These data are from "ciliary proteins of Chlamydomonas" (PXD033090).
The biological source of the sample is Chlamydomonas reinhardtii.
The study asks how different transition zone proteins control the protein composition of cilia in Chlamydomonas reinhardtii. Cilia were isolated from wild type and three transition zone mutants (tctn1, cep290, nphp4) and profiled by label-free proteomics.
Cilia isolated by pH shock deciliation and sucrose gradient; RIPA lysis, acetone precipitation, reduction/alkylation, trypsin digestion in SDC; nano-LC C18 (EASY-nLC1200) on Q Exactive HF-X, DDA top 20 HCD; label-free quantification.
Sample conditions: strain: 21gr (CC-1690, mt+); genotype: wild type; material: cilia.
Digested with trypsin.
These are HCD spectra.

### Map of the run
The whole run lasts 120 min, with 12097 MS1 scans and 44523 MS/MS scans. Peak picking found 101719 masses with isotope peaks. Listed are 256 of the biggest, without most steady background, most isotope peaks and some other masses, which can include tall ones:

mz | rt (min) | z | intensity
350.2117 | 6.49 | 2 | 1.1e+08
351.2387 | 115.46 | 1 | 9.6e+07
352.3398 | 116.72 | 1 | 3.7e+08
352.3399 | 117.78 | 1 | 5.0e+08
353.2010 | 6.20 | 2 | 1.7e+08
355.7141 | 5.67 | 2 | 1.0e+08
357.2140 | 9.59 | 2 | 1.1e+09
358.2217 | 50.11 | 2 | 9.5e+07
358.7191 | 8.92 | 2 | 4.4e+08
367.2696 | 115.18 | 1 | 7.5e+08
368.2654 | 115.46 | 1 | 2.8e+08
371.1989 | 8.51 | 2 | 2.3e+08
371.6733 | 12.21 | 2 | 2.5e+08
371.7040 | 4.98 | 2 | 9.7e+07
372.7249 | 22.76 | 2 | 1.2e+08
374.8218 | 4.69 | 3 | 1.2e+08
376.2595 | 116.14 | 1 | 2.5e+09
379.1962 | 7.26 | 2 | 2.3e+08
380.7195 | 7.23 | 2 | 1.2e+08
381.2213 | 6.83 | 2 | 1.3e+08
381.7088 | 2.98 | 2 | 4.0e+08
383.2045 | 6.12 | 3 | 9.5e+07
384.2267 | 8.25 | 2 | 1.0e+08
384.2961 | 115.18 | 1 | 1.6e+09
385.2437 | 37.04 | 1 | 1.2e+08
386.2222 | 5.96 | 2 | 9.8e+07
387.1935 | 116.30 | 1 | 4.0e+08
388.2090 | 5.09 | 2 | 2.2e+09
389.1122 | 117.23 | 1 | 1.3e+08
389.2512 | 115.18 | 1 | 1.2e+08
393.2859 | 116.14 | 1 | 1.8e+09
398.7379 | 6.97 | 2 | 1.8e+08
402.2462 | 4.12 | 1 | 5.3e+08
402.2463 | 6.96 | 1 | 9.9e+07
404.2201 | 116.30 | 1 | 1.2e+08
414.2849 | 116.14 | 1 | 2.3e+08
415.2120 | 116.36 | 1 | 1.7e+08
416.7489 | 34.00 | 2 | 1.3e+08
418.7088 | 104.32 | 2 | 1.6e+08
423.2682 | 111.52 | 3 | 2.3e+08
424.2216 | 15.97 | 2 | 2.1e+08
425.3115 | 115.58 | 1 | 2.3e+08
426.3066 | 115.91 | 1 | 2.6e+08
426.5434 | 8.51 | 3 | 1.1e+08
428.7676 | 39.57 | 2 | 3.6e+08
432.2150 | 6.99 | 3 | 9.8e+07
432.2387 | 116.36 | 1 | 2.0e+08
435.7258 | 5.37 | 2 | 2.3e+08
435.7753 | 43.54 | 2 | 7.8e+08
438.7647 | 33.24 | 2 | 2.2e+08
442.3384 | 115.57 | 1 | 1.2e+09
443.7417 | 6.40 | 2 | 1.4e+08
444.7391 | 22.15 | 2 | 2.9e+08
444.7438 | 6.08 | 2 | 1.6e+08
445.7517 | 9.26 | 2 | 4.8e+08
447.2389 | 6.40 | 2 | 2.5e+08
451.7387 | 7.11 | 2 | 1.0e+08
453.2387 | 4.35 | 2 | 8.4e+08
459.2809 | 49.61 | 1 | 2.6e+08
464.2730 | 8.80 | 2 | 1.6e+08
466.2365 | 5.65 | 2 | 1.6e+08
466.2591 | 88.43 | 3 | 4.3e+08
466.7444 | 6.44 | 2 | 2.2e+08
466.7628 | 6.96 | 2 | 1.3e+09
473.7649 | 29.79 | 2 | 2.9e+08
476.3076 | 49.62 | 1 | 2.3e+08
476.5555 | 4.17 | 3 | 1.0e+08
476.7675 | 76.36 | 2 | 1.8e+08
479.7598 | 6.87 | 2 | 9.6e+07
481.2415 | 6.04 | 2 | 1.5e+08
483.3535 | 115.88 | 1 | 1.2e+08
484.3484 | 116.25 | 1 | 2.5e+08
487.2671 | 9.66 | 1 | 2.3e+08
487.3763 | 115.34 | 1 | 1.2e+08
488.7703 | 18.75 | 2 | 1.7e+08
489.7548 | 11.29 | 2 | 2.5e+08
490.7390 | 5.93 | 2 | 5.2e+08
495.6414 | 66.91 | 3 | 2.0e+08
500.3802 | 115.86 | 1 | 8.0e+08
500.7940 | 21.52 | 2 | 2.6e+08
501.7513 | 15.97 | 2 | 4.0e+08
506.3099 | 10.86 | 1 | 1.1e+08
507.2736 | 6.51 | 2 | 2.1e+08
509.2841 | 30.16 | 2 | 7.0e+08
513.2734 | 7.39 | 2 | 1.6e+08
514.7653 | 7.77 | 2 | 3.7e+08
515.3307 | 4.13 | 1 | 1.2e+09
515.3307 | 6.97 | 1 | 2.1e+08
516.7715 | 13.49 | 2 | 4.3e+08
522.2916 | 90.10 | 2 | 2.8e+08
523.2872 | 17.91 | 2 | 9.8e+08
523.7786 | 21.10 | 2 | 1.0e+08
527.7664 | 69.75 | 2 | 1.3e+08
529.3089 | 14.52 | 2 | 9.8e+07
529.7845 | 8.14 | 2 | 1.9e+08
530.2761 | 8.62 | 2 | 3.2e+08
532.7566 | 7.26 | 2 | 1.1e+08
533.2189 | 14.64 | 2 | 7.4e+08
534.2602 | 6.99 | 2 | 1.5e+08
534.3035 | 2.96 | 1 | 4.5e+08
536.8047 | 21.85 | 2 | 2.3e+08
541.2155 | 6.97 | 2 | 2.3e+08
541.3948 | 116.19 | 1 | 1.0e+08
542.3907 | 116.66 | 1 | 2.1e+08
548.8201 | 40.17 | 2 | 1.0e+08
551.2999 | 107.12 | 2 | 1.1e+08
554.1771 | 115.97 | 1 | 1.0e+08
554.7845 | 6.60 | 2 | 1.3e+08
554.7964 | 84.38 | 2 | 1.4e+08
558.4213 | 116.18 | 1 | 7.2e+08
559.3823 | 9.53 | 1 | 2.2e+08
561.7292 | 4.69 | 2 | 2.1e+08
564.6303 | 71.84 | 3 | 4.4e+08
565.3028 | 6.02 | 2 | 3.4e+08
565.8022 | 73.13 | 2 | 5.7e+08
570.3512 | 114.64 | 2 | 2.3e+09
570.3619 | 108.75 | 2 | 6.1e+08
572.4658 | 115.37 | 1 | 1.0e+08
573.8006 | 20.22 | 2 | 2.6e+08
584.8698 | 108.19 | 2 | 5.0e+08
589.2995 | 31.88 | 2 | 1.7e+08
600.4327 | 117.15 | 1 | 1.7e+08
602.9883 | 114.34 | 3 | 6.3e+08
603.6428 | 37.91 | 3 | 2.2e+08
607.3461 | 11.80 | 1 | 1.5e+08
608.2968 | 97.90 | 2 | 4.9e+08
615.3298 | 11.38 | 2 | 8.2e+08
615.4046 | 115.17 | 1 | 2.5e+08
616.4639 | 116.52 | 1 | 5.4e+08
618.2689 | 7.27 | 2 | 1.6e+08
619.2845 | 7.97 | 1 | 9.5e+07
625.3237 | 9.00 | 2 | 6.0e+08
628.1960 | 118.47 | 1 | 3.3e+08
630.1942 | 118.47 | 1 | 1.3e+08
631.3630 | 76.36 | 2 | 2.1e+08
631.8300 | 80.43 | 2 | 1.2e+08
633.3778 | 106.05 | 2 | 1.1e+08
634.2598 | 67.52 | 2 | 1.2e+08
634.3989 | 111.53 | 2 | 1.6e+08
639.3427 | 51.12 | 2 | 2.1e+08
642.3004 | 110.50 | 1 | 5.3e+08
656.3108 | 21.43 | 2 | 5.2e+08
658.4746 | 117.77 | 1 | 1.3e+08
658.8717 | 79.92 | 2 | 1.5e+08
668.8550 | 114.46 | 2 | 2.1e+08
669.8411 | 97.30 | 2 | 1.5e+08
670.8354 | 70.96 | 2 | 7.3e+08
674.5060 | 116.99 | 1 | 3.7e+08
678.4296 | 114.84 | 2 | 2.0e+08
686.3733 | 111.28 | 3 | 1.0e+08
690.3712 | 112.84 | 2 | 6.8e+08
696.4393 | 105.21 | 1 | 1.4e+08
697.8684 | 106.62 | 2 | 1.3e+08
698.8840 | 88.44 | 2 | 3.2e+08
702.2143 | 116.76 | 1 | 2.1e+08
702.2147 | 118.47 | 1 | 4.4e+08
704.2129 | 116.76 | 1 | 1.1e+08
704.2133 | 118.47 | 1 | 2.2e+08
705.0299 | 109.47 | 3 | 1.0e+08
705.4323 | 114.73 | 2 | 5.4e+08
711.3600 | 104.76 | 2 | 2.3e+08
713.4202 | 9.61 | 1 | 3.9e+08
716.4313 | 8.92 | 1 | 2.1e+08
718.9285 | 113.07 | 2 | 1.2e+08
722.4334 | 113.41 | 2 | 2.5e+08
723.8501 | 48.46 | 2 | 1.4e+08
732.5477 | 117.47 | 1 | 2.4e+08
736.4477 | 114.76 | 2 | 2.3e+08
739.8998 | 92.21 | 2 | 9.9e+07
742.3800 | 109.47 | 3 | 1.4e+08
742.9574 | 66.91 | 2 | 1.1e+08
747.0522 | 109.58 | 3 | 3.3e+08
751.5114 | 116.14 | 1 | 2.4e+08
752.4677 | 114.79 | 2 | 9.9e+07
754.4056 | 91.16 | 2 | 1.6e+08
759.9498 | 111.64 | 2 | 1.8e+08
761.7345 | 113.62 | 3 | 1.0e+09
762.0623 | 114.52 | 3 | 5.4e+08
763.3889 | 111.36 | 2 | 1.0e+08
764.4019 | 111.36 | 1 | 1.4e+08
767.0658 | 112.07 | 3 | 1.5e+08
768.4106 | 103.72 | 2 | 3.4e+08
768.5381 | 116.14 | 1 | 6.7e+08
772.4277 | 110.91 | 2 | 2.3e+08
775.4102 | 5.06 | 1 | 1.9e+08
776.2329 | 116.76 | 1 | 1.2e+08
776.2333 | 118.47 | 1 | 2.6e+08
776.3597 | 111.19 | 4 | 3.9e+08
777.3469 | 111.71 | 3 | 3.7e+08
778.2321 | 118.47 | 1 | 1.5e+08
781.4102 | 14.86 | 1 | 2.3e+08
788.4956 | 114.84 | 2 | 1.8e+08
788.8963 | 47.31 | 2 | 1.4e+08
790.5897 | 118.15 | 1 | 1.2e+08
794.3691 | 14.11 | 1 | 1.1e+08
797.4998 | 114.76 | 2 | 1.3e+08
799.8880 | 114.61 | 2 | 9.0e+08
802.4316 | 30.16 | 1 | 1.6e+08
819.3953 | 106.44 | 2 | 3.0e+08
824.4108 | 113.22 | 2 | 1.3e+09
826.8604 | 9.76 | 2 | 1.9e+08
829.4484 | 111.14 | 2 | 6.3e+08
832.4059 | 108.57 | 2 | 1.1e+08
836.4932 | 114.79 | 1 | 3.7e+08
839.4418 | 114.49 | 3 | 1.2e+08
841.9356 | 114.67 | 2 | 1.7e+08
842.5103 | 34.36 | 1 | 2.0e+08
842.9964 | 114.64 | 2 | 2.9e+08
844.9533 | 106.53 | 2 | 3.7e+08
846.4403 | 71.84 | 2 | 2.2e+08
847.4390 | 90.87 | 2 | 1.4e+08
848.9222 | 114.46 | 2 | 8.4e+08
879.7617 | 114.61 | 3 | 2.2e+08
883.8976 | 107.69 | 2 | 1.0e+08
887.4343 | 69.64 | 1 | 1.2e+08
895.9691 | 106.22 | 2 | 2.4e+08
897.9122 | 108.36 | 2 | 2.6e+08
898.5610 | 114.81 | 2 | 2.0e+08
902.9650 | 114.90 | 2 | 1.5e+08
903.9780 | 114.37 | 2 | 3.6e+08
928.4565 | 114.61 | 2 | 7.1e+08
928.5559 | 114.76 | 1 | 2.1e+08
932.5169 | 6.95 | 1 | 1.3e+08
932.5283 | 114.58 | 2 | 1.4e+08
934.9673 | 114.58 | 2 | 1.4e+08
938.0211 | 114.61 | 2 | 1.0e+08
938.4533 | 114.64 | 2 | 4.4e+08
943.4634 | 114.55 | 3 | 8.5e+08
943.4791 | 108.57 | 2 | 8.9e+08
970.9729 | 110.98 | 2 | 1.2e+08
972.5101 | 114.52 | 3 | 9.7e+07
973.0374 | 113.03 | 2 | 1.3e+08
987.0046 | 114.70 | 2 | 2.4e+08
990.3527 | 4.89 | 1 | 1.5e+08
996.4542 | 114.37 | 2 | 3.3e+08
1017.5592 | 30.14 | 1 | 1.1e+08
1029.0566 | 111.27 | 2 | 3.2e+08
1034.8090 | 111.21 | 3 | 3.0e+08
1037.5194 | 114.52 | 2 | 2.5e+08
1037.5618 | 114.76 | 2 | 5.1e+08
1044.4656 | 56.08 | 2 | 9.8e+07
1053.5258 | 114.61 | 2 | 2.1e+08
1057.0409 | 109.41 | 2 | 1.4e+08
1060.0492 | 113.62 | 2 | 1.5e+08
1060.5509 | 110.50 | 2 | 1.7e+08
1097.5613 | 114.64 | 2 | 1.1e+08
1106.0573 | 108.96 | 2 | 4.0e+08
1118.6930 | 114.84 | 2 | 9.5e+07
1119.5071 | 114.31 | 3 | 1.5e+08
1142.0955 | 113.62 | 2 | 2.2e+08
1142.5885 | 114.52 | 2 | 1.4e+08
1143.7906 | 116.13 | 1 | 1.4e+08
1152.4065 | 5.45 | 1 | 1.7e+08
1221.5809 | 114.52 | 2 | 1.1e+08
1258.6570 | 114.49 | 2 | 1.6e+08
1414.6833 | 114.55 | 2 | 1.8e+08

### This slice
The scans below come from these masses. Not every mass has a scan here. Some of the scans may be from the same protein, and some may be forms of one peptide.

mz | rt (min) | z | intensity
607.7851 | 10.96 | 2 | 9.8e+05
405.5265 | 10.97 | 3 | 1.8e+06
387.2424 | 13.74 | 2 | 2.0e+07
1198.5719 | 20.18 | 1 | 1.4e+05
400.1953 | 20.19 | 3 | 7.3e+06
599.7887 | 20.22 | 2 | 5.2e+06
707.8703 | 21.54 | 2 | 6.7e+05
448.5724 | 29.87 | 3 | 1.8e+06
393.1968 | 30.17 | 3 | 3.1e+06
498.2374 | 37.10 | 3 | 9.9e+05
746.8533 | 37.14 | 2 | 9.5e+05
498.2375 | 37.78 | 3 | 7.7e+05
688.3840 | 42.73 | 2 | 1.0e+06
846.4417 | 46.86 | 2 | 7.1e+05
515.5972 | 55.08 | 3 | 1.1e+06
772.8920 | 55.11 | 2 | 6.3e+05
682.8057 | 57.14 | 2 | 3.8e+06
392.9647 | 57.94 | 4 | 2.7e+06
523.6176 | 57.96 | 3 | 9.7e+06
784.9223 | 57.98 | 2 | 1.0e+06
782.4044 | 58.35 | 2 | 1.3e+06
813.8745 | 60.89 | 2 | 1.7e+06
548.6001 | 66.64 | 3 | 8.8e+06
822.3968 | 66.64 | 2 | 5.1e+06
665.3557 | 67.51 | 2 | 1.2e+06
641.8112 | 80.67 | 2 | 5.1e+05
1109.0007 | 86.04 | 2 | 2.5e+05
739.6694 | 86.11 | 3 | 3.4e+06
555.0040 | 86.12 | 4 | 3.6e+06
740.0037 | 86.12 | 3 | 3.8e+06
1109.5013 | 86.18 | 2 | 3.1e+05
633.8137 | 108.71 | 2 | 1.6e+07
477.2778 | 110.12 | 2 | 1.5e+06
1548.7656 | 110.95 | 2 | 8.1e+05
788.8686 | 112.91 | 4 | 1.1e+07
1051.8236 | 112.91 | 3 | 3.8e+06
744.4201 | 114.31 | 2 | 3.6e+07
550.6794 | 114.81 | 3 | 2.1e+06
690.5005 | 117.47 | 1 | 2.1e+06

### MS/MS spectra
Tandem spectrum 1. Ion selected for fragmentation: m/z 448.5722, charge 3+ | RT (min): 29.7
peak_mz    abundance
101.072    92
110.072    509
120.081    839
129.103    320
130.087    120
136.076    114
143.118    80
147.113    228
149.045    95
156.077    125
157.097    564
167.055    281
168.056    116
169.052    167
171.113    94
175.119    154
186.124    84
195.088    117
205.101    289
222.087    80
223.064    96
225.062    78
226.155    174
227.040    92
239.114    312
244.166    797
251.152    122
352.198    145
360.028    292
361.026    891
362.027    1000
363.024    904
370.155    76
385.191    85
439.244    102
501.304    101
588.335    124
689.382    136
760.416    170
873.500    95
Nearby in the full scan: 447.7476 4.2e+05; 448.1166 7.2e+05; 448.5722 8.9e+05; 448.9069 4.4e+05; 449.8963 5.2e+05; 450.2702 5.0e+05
Peaks accounted for: no assignments
Best match: unassigned

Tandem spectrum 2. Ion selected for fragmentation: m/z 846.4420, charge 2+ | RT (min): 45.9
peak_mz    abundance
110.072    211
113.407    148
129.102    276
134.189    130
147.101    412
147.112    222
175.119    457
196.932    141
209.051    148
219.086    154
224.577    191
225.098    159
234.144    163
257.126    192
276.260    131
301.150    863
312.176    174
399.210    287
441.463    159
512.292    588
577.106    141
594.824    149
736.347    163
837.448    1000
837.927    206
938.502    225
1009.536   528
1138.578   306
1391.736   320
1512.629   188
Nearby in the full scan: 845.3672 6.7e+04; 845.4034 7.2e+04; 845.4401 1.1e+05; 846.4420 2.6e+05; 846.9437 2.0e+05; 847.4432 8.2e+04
Peaks accounted for:
- y1, 175.119
- y2, 312.176
- y3, 399.210
- y4, 512.292
- y7, 837.448
- y8, 938.502
- y9, 1009.536
- y10, 1138.578
- y13, 1391.736
- b3, 301.150
- precursor-NH3++, 837.927
- SH internal, 225.098
- imm. H, 110.072
Best match: KGN(deam)GPVEATPIDISHR
Estimated probability: 90%
Protein: Dynein, 70 kDa intermediate chain, flagellar outer arm (ODA6, P27766)

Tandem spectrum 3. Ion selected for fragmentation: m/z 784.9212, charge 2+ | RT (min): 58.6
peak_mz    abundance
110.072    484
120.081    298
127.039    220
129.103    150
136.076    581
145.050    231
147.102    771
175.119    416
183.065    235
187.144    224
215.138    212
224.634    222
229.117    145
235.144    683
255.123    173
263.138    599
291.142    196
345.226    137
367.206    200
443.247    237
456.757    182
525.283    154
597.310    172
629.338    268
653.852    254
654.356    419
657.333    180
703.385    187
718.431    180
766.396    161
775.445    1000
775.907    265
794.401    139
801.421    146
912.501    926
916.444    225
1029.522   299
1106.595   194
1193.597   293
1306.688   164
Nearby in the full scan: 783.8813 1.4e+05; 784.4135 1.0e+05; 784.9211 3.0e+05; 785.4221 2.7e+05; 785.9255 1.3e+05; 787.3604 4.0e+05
Peaks accounted for:
- y1, 175.119
- y3, 345.226
- y6, 718.431
- y7, 775.445
- y8, 912.501
- y8++, 456.757
- y9++, 525.283
- y10, 1106.595
- y11, 1193.597
- y11++, 597.310
- y12, 1306.688
- y12++, 653.852
- y13++, 703.385
- b2, 263.138
- b6, 657.333
- b7, 794.401
- a2, 235.144
- a6, 629.338
- a7, 766.396
- precursor-H2O++, 775.907
- imm. H, 110.072
- imm. Y, 136.076
Best match: YVLSGHHGPIYGLR
Estimated probability: 99%
Protein: Dynein, 70 kDa intermediate chain, flagellar outer arm (ODA6, P27766)

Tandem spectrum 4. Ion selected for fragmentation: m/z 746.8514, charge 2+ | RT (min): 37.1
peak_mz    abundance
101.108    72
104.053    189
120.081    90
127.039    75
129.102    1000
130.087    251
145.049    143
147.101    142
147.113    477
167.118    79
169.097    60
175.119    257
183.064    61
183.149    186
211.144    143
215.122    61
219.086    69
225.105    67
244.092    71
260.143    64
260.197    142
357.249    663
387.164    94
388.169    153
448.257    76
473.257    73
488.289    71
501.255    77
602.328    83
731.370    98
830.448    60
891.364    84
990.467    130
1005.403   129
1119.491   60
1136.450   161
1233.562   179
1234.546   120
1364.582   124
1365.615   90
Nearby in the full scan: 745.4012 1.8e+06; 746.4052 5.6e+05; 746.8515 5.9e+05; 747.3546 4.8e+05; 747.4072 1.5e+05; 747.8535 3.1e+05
Peaks accounted for:
- y1, 147.113
- y2, 260.197
- y3, 357.249
- y4, 488.289
- y5, 602.328
- y6, 731.370
- y7, 830.448
- y8, 990.467
- y10, 1233.562
- y11, 1364.582
- b2, 260.143
- b7, 891.364
- b8, 1005.403
- b9, 1136.450
- y1-H2O, 129.102
- y1-NH3, 130.087
- a1, 101.108
- PL-CO internal, 183.149
- PL internal, 211.144
- NE internal, 244.092
- imm. M, 104.053
Best match: KMNEC(cam)VENMPLK
Estimated probability: 99%
Protein: Dynein, 70 kDa intermediate chain, flagellar outer arm (ODA6, P27766)

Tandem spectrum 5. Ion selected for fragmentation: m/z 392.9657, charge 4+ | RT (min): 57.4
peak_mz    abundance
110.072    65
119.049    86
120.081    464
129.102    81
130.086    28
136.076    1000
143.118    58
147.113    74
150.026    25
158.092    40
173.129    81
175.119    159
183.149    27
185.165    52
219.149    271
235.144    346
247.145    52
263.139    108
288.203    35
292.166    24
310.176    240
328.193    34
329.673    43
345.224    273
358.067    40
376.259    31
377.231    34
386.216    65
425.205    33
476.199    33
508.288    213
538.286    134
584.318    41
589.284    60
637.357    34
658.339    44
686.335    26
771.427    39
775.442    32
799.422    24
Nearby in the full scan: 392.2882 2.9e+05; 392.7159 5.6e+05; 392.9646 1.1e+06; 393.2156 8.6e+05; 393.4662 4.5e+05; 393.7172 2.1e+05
The same neutral mass as scan 3, at another charge. Recurring here: that scan's b2, y1, y3 and y7.
Peaks accounted for:
- y1, 175.119
- y2, 288.203
- y3, 345.224
- y4, 508.288
- y7, 775.442
- b2, 263.139
- y1-NH3, 158.092
- a2, 235.144
- imm. H, 110.072
- imm. Y, 136.076
Best match: YVLSGHHGPIYGLR
Estimated probability: 90%
Protein: Dynein, 70 kDa intermediate chain, flagellar outer arm (ODA6, P27766)

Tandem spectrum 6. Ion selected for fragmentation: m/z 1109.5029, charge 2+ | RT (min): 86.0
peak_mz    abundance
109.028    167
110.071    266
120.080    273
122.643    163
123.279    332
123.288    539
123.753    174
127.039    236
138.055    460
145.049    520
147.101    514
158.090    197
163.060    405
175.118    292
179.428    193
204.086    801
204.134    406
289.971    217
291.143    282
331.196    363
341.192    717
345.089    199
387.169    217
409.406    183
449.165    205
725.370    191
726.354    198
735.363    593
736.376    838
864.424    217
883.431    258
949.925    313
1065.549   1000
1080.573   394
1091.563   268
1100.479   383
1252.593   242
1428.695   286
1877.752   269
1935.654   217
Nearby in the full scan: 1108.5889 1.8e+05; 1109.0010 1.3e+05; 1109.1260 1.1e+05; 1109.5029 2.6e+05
Peaks accounted for:
- y2, 204.134
- y3, 341.192
- y9, 1065.549
- b4, 449.165
- precursor-NH3++, 1100.479
- imm. H, 110.071
- imm. F, 120.080
Best match: FGDEGSEMLADIRPNEDHGK via the M+1 peak
Estimated probability: 60%
Protein: Dynein, 70 kDa intermediate chain, flagellar outer arm (ODA6, P27766), if the peptide is right

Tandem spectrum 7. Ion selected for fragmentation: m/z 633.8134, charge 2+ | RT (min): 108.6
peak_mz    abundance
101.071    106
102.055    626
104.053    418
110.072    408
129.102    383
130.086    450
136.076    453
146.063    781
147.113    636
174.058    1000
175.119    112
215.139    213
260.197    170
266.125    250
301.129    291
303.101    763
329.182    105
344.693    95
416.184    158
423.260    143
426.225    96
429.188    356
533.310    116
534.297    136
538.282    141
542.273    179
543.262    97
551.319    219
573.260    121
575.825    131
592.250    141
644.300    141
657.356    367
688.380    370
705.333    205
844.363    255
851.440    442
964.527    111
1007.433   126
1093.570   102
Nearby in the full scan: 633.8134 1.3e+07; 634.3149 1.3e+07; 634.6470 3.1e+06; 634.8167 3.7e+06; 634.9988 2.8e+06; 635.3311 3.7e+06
Peaks accounted for:
- y1, 147.113
- y2, 260.197
- y3, 423.260
- y4, 551.319
- y5, 688.380
- y5++, 344.693
- y6, 851.440
- y6++, 426.225
- y7, 964.527
- y8, 1093.570
- b1, 174.058
- b2, 303.101
- b3, 416.184
- b6, 844.363
- b7, 1007.433
- y1-H2O, 129.102
- y1-NH3, 130.086
- y4-H2O, 533.310
- y4-NH3, 534.297
- y8-H2O++, 538.282
- a1, 146.063
- HQ internal, 266.125
- YH internal, 301.129
- YHQ internal, 429.188
- IYHQ internal, 542.273
- YHQY internal, 592.250
- imm. Q, 101.071
- imm. E, 102.055
- imm. M, 104.053
- imm. H, 110.072
- imm. Y, 136.076
Best match: (ac)-MEIYHQYIK
Estimated probability: 99%
Protein: Dynein, 70 kDa intermediate chain, flagellar outer arm (ODA6, P27766)

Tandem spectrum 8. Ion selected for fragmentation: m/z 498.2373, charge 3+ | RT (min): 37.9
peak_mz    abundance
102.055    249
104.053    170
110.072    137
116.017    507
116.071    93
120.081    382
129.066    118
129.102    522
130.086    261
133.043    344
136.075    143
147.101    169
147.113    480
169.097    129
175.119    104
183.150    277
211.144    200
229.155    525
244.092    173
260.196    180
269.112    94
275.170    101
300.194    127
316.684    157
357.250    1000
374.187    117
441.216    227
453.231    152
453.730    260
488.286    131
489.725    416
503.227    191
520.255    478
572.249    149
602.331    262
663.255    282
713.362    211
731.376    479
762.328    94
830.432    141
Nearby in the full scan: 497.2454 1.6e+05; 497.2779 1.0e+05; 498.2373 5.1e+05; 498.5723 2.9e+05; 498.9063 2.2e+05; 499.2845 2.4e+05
Same neutral mass as scan 4, in a different charge state. Shared peaks include that scan's y1, y2, y3, y4, y5, y6 and y7.
Peaks accounted for:
- y1, 147.113
- y2, 260.196
- y3, 357.250
- y4, 488.286
- y5, 602.331
- y6, 731.376
- y7, 830.432
- b3, 374.187
- b4, 503.227
- b5, 663.255
- b6, 762.328
- y1-H2O, 129.102
- y1-NH3, 130.086
- y6-H2O, 713.362
- imm. E, 102.055
- imm. M, 104.053
- imm. C(cam), 133.043
Best match: KMNEC(cam)VENMPLK
Estimated probability: 99%
Protein: Dynein, 70 kDa intermediate chain, flagellar outer arm (ODA6, P27766)

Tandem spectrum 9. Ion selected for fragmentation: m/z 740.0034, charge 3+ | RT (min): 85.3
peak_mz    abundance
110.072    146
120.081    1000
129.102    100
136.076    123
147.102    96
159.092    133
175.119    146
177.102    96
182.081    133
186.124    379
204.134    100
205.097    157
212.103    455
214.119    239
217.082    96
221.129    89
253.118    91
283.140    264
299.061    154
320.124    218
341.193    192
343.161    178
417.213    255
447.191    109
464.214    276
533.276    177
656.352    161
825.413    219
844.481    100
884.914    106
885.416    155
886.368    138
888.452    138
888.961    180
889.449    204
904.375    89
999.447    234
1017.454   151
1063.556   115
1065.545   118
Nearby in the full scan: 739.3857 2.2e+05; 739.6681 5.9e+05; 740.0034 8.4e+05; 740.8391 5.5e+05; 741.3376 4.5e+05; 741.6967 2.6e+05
Peaks accounted for:
- y2, 204.134
- y3, 341.193
- y9, 1065.545
- y9++, 533.276
- y16++, 884.914
- b2, 205.097
- b3, 320.124
- y1-H2O, 129.102
- y2-H2O, 186.124
- a2, 177.102
- imm. H, 110.072
- imm. F, 120.081
- y16++ isotope, 885.416
Best match: FGDEGSEMLADIRPNEDHGK via the M+1 peak
Estimated probability: 90%
Protein: Dynein, 70 kDa intermediate chain, flagellar outer arm (ODA6, P27766)

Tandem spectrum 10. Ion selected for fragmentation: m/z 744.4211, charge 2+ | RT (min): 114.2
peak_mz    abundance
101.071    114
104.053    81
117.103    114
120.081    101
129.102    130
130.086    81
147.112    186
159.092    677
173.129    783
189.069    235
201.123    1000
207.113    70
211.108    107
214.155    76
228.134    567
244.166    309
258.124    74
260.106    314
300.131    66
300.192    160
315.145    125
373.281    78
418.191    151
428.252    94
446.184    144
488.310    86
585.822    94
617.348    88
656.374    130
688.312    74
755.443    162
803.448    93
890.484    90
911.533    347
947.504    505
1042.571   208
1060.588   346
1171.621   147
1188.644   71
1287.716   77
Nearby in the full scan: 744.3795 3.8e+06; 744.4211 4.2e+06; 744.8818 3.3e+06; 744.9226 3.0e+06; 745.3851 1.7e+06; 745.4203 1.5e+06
Peaks accounted for:
- y1, 147.112
- y3, 373.281
- y4, 488.310
- y5, 617.348
- y7, 803.448
- y8, 890.484
- y9, 947.504
- y10, 1060.588
- y11, 1188.644
- y12, 1287.716
- b2, 201.123
- b3, 300.192
- b4, 428.252
- y1-H2O, 129.102
- y1-NH3, 130.086
- y10-H2O, 1042.571
- y11-NH3, 1171.621
- y11-H2O++, 585.822
- a2, 173.129
- VQ internal, 228.134
- imm. Q, 101.071
Best match: TVVQLGSSVEDLIK
Estimated probability: 99%
Protein: Dynein, 70 kDa intermediate chain, flagellar outer arm (ODA6, P27766)

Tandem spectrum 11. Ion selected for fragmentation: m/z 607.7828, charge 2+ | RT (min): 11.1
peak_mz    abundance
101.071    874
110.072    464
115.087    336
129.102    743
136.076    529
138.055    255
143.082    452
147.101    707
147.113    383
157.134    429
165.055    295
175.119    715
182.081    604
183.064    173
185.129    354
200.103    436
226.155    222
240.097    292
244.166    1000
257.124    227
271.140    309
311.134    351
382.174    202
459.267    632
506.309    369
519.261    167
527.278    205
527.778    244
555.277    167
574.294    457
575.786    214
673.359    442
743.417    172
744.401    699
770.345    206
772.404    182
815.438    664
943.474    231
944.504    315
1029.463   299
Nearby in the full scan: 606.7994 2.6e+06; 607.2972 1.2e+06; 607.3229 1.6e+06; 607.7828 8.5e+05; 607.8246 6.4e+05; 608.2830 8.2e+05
Peaks accounted for:
- y1, 147.113
- y2, 244.166
- y7, 772.404
- y1-H2O, 129.102
- y2-H2O, 226.155
- precursor-CH4SO++, 575.786
- imm. H, 110.072
Best match: AM(ox)SHVEGGWPK
Estimated probability: 90%
Protein: Dynein, 70 kDa intermediate chain, flagellar outer arm (ODA6, P27766)

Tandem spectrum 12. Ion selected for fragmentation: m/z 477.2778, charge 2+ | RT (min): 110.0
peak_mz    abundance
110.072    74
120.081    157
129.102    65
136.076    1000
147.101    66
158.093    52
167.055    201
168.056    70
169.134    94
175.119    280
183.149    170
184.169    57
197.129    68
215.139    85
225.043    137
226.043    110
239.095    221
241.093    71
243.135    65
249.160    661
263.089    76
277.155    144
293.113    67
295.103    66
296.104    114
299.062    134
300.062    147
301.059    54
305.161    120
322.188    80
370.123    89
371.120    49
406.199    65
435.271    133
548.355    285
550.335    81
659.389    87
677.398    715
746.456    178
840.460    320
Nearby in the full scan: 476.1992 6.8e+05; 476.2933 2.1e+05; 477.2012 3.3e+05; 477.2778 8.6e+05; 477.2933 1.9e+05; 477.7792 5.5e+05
Peaks accounted for:
- y1, 175.119
- y2, 322.188
- y3, 435.271
- y4, 548.355
- y5, 677.398
- y6, 840.460
- b2, 277.155
- b3, 406.199
- y1-NH3, 158.093
- y2-NH3, 305.161
- y5-H2O, 659.389
- a2, 249.160
- EL-CO internal, 215.139
- EL internal, 243.135
- YE internal, 293.113
- imm. F, 120.081
- imm. Y, 136.076
Best match: LYELLFR
Estimated probability: 99%
Protein: IQCH-like ATP-grasp domain-containing protein (CHLRE_10g440950v5, A0A2K3DAH7)

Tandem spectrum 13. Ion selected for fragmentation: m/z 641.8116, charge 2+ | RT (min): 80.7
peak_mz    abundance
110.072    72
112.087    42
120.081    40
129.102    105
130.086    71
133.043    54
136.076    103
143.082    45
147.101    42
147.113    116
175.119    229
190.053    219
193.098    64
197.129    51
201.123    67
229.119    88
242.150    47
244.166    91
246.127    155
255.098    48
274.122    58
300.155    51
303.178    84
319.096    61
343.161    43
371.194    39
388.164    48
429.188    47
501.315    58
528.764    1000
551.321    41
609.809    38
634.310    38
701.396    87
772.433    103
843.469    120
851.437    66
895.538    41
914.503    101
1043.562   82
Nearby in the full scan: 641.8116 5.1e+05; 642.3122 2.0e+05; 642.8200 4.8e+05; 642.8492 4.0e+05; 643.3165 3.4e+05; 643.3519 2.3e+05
Compared with scan 7, this peptide measures about 16.00 Da heavier. Recurring here: that scan's y1, y4 and y6. Shifted by that mass: that scan's b1 to 190.053, b2 to 319.096.
Peaks accounted for:
- y1, 147.113
- y4, 551.321
- y6, 851.437
- b1, 190.053
- b2, 319.096
- y1-H2O, 129.102
- y1-NH3, 130.086
- b2-CH4SO, 255.098
- precursor-CH4SO++, 609.809
- imm. H, 110.072
- imm. Y, 136.076
Best match: (ac)-M(ox)EIYHQYIK
Estimated probability: 99%
Protein: Dynein, 70 kDa intermediate chain, flagellar outer arm (ODA6, P27766)

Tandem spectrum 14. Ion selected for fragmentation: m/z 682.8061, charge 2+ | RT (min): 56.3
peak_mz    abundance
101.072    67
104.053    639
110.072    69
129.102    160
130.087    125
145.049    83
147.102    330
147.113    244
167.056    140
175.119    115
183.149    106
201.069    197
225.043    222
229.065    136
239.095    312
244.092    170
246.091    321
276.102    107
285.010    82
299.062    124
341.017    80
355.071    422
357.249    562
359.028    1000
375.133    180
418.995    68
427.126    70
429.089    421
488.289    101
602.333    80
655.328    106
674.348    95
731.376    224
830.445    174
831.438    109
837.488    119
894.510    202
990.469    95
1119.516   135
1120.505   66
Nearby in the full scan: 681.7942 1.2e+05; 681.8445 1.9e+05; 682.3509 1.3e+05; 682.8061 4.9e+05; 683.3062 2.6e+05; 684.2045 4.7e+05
Against scan 4, this peptide measures about 128.09 Da lighter. The peaks in common include scan 4's y1, y3, y4, y5, y6, y7 and y8.
Peaks accounted for:
- y1, 147.113
- y3, 357.249
- y4, 488.289
- y5, 602.333
- y6, 731.376
- y7, 830.445
- y8, 990.469
- y9, 1119.516
- b2, 246.091
- b3, 375.133
- y1-H2O, 129.102
- y1-NH3, 130.087
- b2-NH3, 229.065
- imm. M, 104.053
Best match: MNEC(cam)VENMPLK
Estimated probability: 99%
Protein: Dynein, 70 kDa intermediate chain, flagellar outer arm (ODA6, P27766)

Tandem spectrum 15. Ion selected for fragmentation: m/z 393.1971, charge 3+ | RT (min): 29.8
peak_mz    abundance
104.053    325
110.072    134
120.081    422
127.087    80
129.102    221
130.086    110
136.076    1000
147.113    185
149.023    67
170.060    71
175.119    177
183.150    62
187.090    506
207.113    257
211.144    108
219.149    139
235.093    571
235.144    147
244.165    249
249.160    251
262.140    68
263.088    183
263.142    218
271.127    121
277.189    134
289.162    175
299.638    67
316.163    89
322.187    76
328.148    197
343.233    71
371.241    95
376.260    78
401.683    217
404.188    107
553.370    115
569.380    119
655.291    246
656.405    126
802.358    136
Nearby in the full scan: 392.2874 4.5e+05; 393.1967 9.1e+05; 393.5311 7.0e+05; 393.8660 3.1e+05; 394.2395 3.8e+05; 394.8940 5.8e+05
Peaks accounted for: no assignments
Best match: no confident match

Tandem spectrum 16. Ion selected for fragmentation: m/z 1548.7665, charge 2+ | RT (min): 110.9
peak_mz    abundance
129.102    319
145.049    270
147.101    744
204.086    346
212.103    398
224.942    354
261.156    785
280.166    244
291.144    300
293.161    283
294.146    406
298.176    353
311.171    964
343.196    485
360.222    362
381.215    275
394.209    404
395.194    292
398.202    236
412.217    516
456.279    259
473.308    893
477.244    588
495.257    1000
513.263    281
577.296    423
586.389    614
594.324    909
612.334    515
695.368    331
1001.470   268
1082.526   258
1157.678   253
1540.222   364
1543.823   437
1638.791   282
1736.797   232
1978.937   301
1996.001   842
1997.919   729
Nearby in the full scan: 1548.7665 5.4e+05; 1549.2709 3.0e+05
Peaks accounted for:
- y2, 261.156
- y3, 360.222
- y4, 473.308
- y5, 586.389
- y18, 1996.001
- b2, 212.103
- b3, 311.171
- b4, 412.217
- b5, 513.263
- b6, 612.334
- b9, 1001.470
- y1-H2O, 129.102
- y3-NH3, 343.196
- y4-NH3, 456.279
- y18-NH3, 1978.937
- b3-H2O, 293.161
- b3-NH3, 294.146
- b4-H2O, 394.209
- b4-NH3, 395.194
- b5-H2O, 495.257
- b6-H2O, 594.324
- b7-H2O, 695.368
- b10-H2O, 1082.526
- PVT-H2O internal, 280.166
- PVT internal, 298.176
Best match: NPVTTVTQC(cam)VPEMSEHEANTNAVILVNK via the M+1 peak
Estimated probability: 90%
Protein: Dynein, 70 kDa intermediate chain, flagellar outer arm (ODA6, P27766)

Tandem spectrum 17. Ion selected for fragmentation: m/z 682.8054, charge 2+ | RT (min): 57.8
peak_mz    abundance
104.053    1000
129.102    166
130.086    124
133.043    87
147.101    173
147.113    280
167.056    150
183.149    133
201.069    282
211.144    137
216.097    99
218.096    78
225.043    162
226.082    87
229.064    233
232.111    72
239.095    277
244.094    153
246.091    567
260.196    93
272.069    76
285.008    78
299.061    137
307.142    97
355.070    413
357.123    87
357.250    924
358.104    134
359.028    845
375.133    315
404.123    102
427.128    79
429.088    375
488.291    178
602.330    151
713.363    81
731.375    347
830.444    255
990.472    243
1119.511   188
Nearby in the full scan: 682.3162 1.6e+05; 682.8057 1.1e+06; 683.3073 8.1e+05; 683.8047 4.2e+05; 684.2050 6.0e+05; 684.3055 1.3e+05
Same precursor as scan 14, but 2 min later. Recurring here: scan 14's y1, y3, y4, y5, y6, y7, y8 and y9.
Peaks accounted for:
- y1, 147.113
- y2, 260.196
- y3, 357.250
- y4, 488.291
- y5, 602.330
- y6, 731.375
- y7, 830.444
- y8, 990.472
- y9, 1119.511
- b2, 246.091
- b3, 375.133
- y1-H2O, 129.102
- y1-NH3, 130.086
- y6-H2O, 713.363
- b2-NH3, 229.064
- b3-H2O, 357.123
- b3-NH3, 358.104
- a2, 218.096
- PL-CO internal, 183.149
- PL internal, 211.144
- NE-CO internal, 216.097
- NE-H2O internal, 226.082
- NE internal, 244.094
- NEC(cam) internal, 404.123
- imm. M, 104.053
- imm. C(cam), 133.043
Best match: MNEC(cam)VENMPLK
Estimated probability: 99%
Protein: Dynein, 70 kDa intermediate chain, flagellar outer arm (ODA6, P27766)

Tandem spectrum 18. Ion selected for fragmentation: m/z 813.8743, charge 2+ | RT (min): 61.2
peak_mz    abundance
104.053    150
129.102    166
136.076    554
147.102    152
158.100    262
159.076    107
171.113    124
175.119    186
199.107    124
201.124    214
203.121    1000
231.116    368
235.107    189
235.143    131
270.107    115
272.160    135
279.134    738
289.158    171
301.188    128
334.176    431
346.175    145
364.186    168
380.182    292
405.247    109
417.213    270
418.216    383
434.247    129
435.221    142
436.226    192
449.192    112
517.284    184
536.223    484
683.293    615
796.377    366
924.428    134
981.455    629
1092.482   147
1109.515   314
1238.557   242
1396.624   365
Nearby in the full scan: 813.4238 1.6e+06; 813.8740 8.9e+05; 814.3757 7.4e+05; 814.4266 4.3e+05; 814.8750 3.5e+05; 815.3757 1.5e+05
Peaks accounted for:
- y1, 175.119
- y2, 289.158
- y3, 449.192
- y4, 536.223
- y5, 683.293
- y6, 796.377
- y7, 924.428
- y8, 981.455
- y9, 1109.515
- y10, 1238.557
- y12, 1396.624
- b2, 231.116
- y9-NH3, 1092.482
- a2, 203.121
- GT internal, 159.076
- FS internal, 235.107
- imm. M, 104.053
Best match: MVGTEQGQIFSC(cam)NR
Estimated probability: 99%
Protein: Dynein, 70 kDa intermediate chain, flagellar outer arm (ODA6, P27766)

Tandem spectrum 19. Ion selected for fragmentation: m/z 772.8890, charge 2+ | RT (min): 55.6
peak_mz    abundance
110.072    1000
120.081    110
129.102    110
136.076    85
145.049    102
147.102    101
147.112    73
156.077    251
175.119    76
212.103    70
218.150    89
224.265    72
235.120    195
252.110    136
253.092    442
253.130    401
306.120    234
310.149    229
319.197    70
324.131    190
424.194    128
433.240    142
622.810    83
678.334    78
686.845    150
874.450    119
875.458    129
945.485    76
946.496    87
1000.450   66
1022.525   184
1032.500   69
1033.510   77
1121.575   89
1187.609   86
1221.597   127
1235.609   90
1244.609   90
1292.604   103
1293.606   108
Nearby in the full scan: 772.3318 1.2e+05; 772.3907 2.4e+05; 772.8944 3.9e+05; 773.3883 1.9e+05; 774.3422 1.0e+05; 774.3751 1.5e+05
Peaks accounted for:
- y1, 147.112
- y2, 218.150
- y3, 319.197
- y4, 433.240
- y9, 1022.525
- y10, 1121.575
- y11, 1235.609
- y12++, 686.845
- b3, 310.149
- b4, 424.194
- y1-H2O, 129.102
- y8-H2O, 875.458
- y12-NH3++, 678.334
- HN internal, 252.110
- imm. H, 110.072
- imm. F, 120.081
Best match: TAHNVEEAFINTAK
Estimated probability: 99%
Protein: GTP-binding protein YPTC4 (YPTC4, Q39570)

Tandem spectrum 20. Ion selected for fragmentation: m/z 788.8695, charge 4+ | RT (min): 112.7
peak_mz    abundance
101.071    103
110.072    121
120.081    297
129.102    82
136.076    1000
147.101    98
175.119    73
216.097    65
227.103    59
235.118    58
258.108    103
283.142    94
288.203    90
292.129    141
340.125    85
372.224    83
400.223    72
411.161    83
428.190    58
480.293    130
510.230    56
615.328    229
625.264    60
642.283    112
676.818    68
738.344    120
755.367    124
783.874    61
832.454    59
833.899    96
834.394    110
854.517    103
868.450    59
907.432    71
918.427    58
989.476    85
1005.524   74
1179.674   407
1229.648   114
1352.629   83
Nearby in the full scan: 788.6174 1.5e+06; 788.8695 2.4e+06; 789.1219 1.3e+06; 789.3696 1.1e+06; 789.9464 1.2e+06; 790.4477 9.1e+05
Peaks accounted for:
- y4, 480.293
- y8, 868.450
- y9, 1005.524
- y12, 1352.629
- y12++, 676.818
- y15++, 833.899
- y16++, 907.432
- b4, 428.190
- b6, 642.283
- b7, 755.367
- b8, 918.427
- y1-H2O, 129.102
- b3-NH3, 340.125
- b4-NH3, 411.161
- b5-NH3, 510.230
- b6-NH3, 625.264
- b7-NH3, 738.344
- a1, 101.071
- TN internal, 216.097
- PH internal, 235.118
- QE internal, 258.108
- YQ internal, 292.129
- imm. H, 110.072
- imm. F, 120.081
- imm. Y, 136.076
- y15++ isotope, 834.394
Best match: QNNAVDIYQEYFTNVTMDHTSEAPHVK via the M+1 peak
Estimated probability: 90%
Protein: Dynein, 70 kDa intermediate chain, flagellar outer arm (ODA6, P27766)

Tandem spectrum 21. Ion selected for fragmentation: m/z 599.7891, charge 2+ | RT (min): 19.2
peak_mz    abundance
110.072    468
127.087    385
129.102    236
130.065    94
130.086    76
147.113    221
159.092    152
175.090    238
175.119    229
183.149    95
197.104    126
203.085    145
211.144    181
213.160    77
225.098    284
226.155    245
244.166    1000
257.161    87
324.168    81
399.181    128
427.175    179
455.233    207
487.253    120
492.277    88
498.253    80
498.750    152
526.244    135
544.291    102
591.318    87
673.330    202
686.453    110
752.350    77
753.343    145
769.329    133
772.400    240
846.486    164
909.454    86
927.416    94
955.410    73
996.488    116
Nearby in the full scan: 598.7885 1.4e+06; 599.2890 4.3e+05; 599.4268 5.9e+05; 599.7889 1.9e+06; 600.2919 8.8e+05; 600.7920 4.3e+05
Relative to scan 11, this peptide measures about 15.99 Da lighter. Recurring here: scan 11's y1, y2 and y7.
Peaks accounted for:
- y1, 147.113
- y2, 244.166
- y5, 544.291
- y6, 673.330
- y7, 772.400
- y8, 909.454
- y8++, 455.233
- y9, 996.488
- y9++, 498.750
- b2, 203.085
- b4, 427.175
- b5, 526.244
- b8, 769.329
- b9, 955.410
- y1-H2O, 129.102
- y1-NH3, 130.086
- y2-H2O, 226.155
- a2, 175.090
- a4, 399.181
- a5, 498.253
- a9, 927.416
- SH-CO internal, 197.104
- SH internal, 225.098
- SHV internal, 324.168
- imm. H, 110.072
- imm. W, 159.092
Best match: AMSHVEGGWPK
Estimated probability: 99%
Protein: Dynein, 70 kDa intermediate chain, flagellar outer arm (ODA6, P27766)

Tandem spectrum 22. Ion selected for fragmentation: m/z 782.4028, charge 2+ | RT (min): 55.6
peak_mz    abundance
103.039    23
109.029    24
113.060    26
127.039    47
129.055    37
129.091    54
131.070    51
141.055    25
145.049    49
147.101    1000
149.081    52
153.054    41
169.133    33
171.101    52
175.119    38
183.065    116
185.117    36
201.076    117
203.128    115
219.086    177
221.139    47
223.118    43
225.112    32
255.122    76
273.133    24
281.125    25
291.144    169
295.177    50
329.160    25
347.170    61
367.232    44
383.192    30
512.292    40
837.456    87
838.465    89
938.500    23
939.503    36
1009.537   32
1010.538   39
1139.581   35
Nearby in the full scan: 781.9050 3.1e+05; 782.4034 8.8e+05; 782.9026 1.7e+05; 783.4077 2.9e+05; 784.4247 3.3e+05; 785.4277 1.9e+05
Peaks accounted for:
- y1, 175.119
- y4, 512.292
- y7, 837.456
- y8, 938.500
- y9, 1009.537
- y7 isotope, 838.465
- y8 isotope, 939.503
- y9 isotope, 1010.538
Best match: GNGPVEATPIDISHR via the M+1 peak
Estimated probability: 80%
Protein: Dynein, 70 kDa intermediate chain, flagellar outer arm (ODA6, P27766), if the peptide is right

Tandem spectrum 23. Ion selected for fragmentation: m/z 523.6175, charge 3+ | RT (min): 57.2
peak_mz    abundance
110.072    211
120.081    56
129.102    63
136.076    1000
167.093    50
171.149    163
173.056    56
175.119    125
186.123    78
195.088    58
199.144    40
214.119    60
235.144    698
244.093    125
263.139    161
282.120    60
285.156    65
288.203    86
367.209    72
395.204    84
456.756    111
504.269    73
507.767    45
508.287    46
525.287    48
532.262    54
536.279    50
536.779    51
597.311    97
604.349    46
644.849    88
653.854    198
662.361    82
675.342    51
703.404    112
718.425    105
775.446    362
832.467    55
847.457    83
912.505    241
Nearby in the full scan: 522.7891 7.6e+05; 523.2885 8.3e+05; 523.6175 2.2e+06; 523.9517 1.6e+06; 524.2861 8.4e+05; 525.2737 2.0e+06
The same neutral mass as scan 3, at another charge. Recurring here: scan 3's y1, y6, y7, y8, y8++, y9++, y11++ and y12++.
Peaks accounted for:
- y1, 175.119
- y2, 288.203
- y4, 508.287
- y6, 718.425
- y7, 775.446
- y8, 912.505
- y8++, 456.756
- y9++, 525.287
- y11++, 597.311
- y12++, 653.854
- b2, 263.139
- y5-NH3, 604.349
- y12-H2O++, 644.849
- a2, 235.144
- GH-CO internal, 167.093
- GH internal, 195.088
- SGH internal, 282.120
- LSGH internal, 395.204
- imm. H, 110.072
- imm. Y, 136.076
Best match: YVLSGHHGPIYGLR
Estimated probability: 99%
Protein: Dynein, 70 kDa intermediate chain, flagellar outer arm (ODA6, P27766)

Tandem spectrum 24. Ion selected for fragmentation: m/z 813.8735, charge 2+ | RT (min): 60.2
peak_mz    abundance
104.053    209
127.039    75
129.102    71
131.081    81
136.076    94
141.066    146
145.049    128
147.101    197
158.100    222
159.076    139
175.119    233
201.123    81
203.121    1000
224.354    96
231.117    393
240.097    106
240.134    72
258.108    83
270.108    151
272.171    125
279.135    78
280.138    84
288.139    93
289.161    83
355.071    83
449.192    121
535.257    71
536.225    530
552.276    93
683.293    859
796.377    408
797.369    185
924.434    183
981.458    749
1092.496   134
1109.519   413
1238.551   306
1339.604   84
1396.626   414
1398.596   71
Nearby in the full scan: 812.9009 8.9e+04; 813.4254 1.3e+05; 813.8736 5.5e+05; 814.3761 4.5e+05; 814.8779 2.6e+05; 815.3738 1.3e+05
Same precursor as scan 18. Shared peaks include scan 18's y4, y5, y6, y7, y8, y9, y10 and y12.
Peaks accounted for:
- y1, 175.119
- y2, 289.161
- y3, 449.192
- y4, 536.225
- y5, 683.293
- y6, 796.377
- y7, 924.434
- y8, 981.458
- y9, 1109.519
- y10, 1238.551
- y11, 1339.604
- y12, 1396.626
- b2, 231.117
- b3, 288.139
- y9-NH3, 1092.496
- a2, 203.121
- GT-CO internal, 131.081
- GT-H2O internal, 141.066
- GT internal, 159.076
- EQ-H2O internal, 240.097
- EQ internal, 258.108
- imm. M, 104.053
Best match: MVGTEQGQIFSC(cam)NR
Estimated probability: 99%
Protein: Dynein, 70 kDa intermediate chain, flagellar outer arm (ODA6, P27766)

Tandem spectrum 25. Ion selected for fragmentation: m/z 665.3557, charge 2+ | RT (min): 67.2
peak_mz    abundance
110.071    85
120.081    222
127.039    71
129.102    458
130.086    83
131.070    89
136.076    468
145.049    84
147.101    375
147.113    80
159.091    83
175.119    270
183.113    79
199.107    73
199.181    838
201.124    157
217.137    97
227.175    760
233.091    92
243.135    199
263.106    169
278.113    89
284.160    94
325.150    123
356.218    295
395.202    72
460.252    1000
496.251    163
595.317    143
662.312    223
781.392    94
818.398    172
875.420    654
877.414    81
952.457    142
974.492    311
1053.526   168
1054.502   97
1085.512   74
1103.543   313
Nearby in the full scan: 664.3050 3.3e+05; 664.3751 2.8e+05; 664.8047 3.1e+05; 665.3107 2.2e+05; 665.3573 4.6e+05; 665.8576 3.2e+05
Peaks accounted for:
- y1, 175.119
- y4, 460.252
- y6, 662.312
- y8, 818.398
- y9, 875.420
- y10, 974.492
- y11, 1103.543
- b2, 227.175
- b3, 356.218
- a2, 199.181
- PT internal, 199.107
- LE internal, 243.135
Best match: LLEVGGVSDPTSR
Estimated probability: 99%
Protein: IQCH-like ATP-grasp domain-containing protein (CHLRE_10g440950v5, A0A2K3DAH7)

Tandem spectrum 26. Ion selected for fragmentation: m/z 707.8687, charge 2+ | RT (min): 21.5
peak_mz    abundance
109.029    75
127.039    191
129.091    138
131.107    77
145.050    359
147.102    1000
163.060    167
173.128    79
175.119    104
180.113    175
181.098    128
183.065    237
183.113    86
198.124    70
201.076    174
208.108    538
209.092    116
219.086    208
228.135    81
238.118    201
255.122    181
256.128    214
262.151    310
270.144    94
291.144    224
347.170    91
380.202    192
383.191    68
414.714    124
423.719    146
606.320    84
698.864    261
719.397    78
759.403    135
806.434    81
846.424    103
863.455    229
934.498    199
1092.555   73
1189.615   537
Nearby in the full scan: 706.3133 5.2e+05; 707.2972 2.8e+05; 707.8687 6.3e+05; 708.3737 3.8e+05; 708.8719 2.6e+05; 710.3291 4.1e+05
Peaks accounted for:
- y1, 175.119
- y6, 606.320
- y7, 719.397
- y8, 806.434
- y9, 863.455
- y10, 934.498
- y12, 1092.555
- y13, 1189.615
- y9-NH3, 846.424
- y9-NH3++, 423.719
- b2-H2O, 208.108
- b2-NH3, 209.092
- a2, 198.124
- precursor-H2O++, 698.864
- PGT-H2O internal, 238.118
- PGT internal, 256.128
Best match: QPPGTAGSLATASTR
Estimated probability: 99%
Protein: IQCH-like ATP-grasp domain-containing protein (CHLRE_10g440950v5, A0A2K3DAH7)

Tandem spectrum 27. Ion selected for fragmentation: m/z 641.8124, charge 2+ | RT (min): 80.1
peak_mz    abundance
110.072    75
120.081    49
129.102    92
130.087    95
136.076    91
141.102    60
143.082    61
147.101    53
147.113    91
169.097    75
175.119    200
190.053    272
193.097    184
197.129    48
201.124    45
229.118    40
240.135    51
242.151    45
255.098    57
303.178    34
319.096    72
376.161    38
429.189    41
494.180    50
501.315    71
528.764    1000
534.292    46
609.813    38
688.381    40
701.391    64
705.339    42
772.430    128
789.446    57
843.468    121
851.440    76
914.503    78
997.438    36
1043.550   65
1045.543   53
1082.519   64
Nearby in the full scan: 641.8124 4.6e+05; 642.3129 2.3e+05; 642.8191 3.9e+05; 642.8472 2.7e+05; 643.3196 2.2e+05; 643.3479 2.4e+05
Same precursor as scan 13. Shared peaks include that scan's b1, b2, y1 and y6.
Peaks accounted for:
- y1, 147.113
- y5, 688.381
- y6, 851.440
- b1, 190.053
- b2, 319.096
- y1-H2O, 129.102
- y1-NH3, 130.087
- y4-NH3, 534.292
- b2-CH4SO, 255.098
- precursor-CH4SO++, 609.813
- YHQ internal, 429.189
- imm. H, 110.072
- imm. Y, 136.076
Best match: (ac)-M(ox)EIYHQYIK
Estimated probability: 99%
Protein: Dynein, 70 kDa intermediate chain, flagellar outer arm (ODA6, P27766)

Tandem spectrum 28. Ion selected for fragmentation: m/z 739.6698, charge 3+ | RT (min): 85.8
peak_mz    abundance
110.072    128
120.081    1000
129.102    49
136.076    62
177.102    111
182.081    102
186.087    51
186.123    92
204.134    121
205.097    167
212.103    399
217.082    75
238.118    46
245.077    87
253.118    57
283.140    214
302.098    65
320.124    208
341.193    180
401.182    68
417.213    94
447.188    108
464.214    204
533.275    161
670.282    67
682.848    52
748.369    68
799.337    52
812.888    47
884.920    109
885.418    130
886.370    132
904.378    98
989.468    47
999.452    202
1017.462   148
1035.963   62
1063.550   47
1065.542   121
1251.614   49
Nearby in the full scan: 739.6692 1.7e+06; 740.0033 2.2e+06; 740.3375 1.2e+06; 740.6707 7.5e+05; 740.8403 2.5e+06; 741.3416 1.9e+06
Peaks accounted for:
- y2, 204.134
- y3, 341.193
- y9, 1065.542
- y9++, 533.275
- y11, 1251.614
- y12++, 682.848
- y13++, 748.369
- y14++, 812.888
- y16++, 884.920
- b2, 205.097
- b3, 320.124
- y1-H2O, 129.102
- y2-H2O, 186.123
- a2, 177.102
- PN internal, 212.103
- SE internal, 217.082
- DE internal, 245.077
- GDE internal, 302.098
- imm. H, 110.072
- imm. F, 120.081
- y16++ isotope, 885.418
Best match: FGDEGSEMLADIRPNEDHGK
Estimated probability: 99%
Protein: Dynein, 70 kDa intermediate chain, flagellar outer arm (ODA6, P27766)

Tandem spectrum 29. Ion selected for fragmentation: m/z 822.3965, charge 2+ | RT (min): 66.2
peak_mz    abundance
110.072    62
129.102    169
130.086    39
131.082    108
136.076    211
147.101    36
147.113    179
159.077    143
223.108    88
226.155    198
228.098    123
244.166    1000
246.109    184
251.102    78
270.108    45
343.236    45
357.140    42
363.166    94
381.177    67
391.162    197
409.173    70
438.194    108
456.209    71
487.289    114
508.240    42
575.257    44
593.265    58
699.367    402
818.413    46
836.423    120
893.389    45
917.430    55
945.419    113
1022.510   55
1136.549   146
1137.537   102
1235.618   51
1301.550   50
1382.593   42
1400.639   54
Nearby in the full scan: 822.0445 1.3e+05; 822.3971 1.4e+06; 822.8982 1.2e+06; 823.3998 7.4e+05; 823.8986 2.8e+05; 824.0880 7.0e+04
Peaks accounted for:
- y1, 147.113
- y2, 244.166
- y3, 343.236
- y5, 487.289
- y7, 699.367
- y8, 836.423
- y9, 1022.510
- y10, 1136.549
- y11, 1235.618
- b2, 159.077
- b3, 246.109
- b4, 409.173
- b5, 508.240
- b8, 945.419
- b12, 1301.550
- b13, 1400.639
- y1-H2O, 129.102
- y1-NH3, 130.086
- y2-H2O, 226.155
- y8-H2O, 818.413
- b3-H2O, 228.098
- b4-H2O, 391.162
- a2, 131.082
- a4, 381.177
- a8, 917.430
- SY-CO internal, 223.108
- SY internal, 251.102
- PDG internal, 270.108
- PDGS internal, 357.140
- PDGSV internal, 456.209
- imm. H, 110.072
- imm. Y, 136.076
Best match: SASYVNWHPDGSVPK
Estimated probability: 99%
Protein: Dynein, 70 kDa intermediate chain, flagellar outer arm (ODA6, P27766)

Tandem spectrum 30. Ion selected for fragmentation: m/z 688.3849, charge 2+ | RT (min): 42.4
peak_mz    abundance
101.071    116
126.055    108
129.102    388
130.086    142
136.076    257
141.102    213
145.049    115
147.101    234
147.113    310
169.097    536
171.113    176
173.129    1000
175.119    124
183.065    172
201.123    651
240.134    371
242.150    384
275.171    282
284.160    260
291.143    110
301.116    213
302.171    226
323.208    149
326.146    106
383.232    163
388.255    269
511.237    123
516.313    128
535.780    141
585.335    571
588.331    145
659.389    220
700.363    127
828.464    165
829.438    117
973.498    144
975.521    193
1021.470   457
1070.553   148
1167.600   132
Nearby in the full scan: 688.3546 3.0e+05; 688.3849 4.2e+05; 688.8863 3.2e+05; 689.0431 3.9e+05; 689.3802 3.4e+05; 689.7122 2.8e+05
Peaks accounted for:
- y1, 147.113
- y5, 585.335
- y6, 700.363
- y7, 828.464
- y8, 975.521
- b2, 201.123
- b3, 302.171
- y1-H2O, 129.102
- y1-NH3, 130.086
- b3-H2O, 284.160
- b4-H2O, 383.232
- a2, 173.129
- PNN internal, 326.146
Best match: TVTVFKDPNNIK
Estimated probability: 99%
Protein: Dynein, 70 kDa intermediate chain, flagellar outer arm (ODA6, P27766)

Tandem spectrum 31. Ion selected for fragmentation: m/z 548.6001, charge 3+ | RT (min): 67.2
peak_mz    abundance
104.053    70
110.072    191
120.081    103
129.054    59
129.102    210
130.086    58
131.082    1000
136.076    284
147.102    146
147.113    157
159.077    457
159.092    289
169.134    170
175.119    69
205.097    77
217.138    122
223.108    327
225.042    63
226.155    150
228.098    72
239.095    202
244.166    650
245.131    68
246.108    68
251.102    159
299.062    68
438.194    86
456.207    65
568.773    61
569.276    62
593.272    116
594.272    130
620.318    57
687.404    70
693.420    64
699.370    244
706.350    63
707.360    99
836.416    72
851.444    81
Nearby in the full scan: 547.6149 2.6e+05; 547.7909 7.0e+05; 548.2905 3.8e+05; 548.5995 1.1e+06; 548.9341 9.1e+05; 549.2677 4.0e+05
Same neutral mass as scan 29, at another charge. Recurring here: scan 29's b2, b3, y1, y2, y7 and y8.
Peaks accounted for:
- y1, 147.113
- y2, 244.166
- y7, 699.370
- y8, 836.416
- y10++, 568.773
- b2, 159.077
- b3, 246.108
- y1-H2O, 129.102
- y1-NH3, 130.086
- y2-H2O, 226.155
- b3-H2O, 228.098
- a2, 131.082
- SY-CO internal, 223.108
- SY internal, 251.102
- PDGSV internal, 456.207
- imm. H, 110.072
- imm. Y, 136.076
- imm. W, 159.092
- y10++ isotope, 569.276
Best match: SASYVNWHPDGSVPK
Estimated probability: 99%
Protein: Dynein, 70 kDa intermediate chain, flagellar outer arm (ODA6, P27766)

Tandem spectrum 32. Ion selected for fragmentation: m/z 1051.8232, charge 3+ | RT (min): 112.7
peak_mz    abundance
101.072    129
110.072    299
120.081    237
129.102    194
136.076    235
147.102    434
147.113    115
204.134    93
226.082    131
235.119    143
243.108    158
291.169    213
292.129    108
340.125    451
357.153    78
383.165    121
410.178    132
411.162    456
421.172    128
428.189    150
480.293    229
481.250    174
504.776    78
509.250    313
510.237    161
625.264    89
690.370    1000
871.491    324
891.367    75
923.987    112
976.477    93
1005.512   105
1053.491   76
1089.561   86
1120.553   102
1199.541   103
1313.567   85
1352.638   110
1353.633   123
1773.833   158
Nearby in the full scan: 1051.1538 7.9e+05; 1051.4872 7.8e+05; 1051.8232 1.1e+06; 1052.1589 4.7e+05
Peaks accounted for:
- y1, 147.113
- y4, 480.293
- y9, 1005.512
- y12, 1352.638
- y18++, 1053.491
- b2, 243.108
- b3, 357.153
- b4, 428.189
- y1-H2O, 129.102
- y23-H2O++, 1353.633
- b2-NH3, 226.082
- b3-NH3, 340.125
- b4-H2O, 410.178
- b4-NH3, 411.162
- b5-H2O, 509.250
- b6-NH3, 625.264
- a1, 101.072
- PH internal, 235.119
- YQ internal, 292.129
- YQE internal, 421.172
- imm. H, 110.072
- imm. F, 120.081
- imm. Y, 136.076
Best match: QNNAVDIYQEYFTNVTMDHTSEAPHVK via the M+2 peak
Estimated probability: 80%
Protein: Dynein, 70 kDa intermediate chain, flagellar outer arm (ODA6, P27766), if the peptide is right

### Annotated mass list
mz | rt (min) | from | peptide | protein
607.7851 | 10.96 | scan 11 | AM(ox)SHVEGGWPK | ODA6
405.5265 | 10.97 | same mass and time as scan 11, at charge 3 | AM(ox)SHVEGGWPK | ODA6
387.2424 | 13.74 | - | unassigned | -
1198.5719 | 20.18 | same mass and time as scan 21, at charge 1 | AMSHVEGGWPK | ODA6
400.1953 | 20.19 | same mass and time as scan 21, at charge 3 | AMSHVEGGWPK | ODA6
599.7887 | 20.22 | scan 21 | AMSHVEGGWPK | ODA6
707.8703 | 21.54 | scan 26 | QPPGTAGSLATASTR | IQCH-like ATP-grasp domain-containing protein (A0A2K3DAH7)
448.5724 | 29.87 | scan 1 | unassigned | -
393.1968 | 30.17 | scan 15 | unassigned | -
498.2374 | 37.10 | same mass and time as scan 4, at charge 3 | KMNEC(cam)VENMPLK | ODA6
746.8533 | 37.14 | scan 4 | KMNEC(cam)VENMPLK | ODA6
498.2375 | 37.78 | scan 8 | KMNEC(cam)VENMPLK | ODA6
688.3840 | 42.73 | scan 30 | TVTVFKDPNNIK | ODA6
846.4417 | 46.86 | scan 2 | KGN(deam)GPVEATPIDISHR | ODA6
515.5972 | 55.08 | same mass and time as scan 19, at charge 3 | TAHNVEEAFINTAK | YPTC4
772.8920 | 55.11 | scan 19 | TAHNVEEAFINTAK | YPTC4
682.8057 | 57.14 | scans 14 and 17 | MNEC(cam)VENMPLK | ODA6
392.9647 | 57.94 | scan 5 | YVLSGHHGPIYGLR | ODA6
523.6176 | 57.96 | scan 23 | YVLSGHHGPIYGLR | ODA6
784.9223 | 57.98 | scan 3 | YVLSGHHGPIYGLR | ODA6
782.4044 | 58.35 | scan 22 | GNGPVEATPIDISHR via the M+1 peak (uncertain) | ODA6, if the peptide is right
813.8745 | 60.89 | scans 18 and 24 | MVGTEQGQIFSC(cam)NR | ODA6
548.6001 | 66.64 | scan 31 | SASYVNWHPDGSVPK | ODA6
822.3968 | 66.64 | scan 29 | SASYVNWHPDGSVPK | ODA6
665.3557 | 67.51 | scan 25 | LLEVGGVSDPTSR | IQCH-like ATP-grasp domain-containing protein (A0A2K3DAH7)
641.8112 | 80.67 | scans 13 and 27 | (ac)-M(ox)EIYHQYIK | ODA6
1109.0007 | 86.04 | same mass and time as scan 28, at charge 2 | FGDEGSEMLADIRPNEDHGK | ODA6
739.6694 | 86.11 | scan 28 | FGDEGSEMLADIRPNEDHGK | ODA6
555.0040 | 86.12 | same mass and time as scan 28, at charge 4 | FGDEGSEMLADIRPNEDHGK | ODA6
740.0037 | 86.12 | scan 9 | FGDEGSEMLADIRPNEDHGK via the M+1 peak | ODA6
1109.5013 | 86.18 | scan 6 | FGDEGSEMLADIRPNEDHGK via the M+1 peak (uncertain) | ODA6, if the peptide is right
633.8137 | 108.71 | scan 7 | (ac)-MEIYHQYIK | ODA6
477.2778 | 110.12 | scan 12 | LYELLFR | IQCH-like ATP-grasp domain-containing protein (A0A2K3DAH7)
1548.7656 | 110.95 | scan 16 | NPVTTVTQC(cam)VPEMSEHEANTNAVILVNK via the M+1 peak | ODA6
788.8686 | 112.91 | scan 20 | QNNAVDIYQEYFTNVTMDHTSEAPHVK via the M+1 peak | ODA6
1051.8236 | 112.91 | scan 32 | QNNAVDIYQEYFTNVTMDHTSEAPHVK via the M+2 peak (uncertain) | ODA6, if the peptide is right
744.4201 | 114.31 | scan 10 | TVVQLGSSVEDLIK | ODA6
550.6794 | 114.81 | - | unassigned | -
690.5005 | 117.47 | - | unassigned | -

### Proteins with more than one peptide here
- Scans 2, 3, 4, 5, 7, 8, 9, 10, 11, 13, 14, 16, 17, 18, 20, 21, 23, 24, 27, 28, 29, 30 and 31: 13 peptides of Dynein, 70 kDa intermediate chain, flagellar outer arm (ODA6, P27766). These scans cover residues 1-9, 20-39, 45-83, 109-161, 163-177, 248-263, 296-307, 332-345 and 356-369 of its 567 residues. Scans 6, 22 and 32 may belong here too.
- Scans 12, 25 and 26: 3 peptides of IQCH-like ATP-grasp domain-containing protein (CHLRE_10g440950v5, A0A2K3DAH7). These scans cover residues 571-583, 694-708 and 919-925 of its 1277 residues.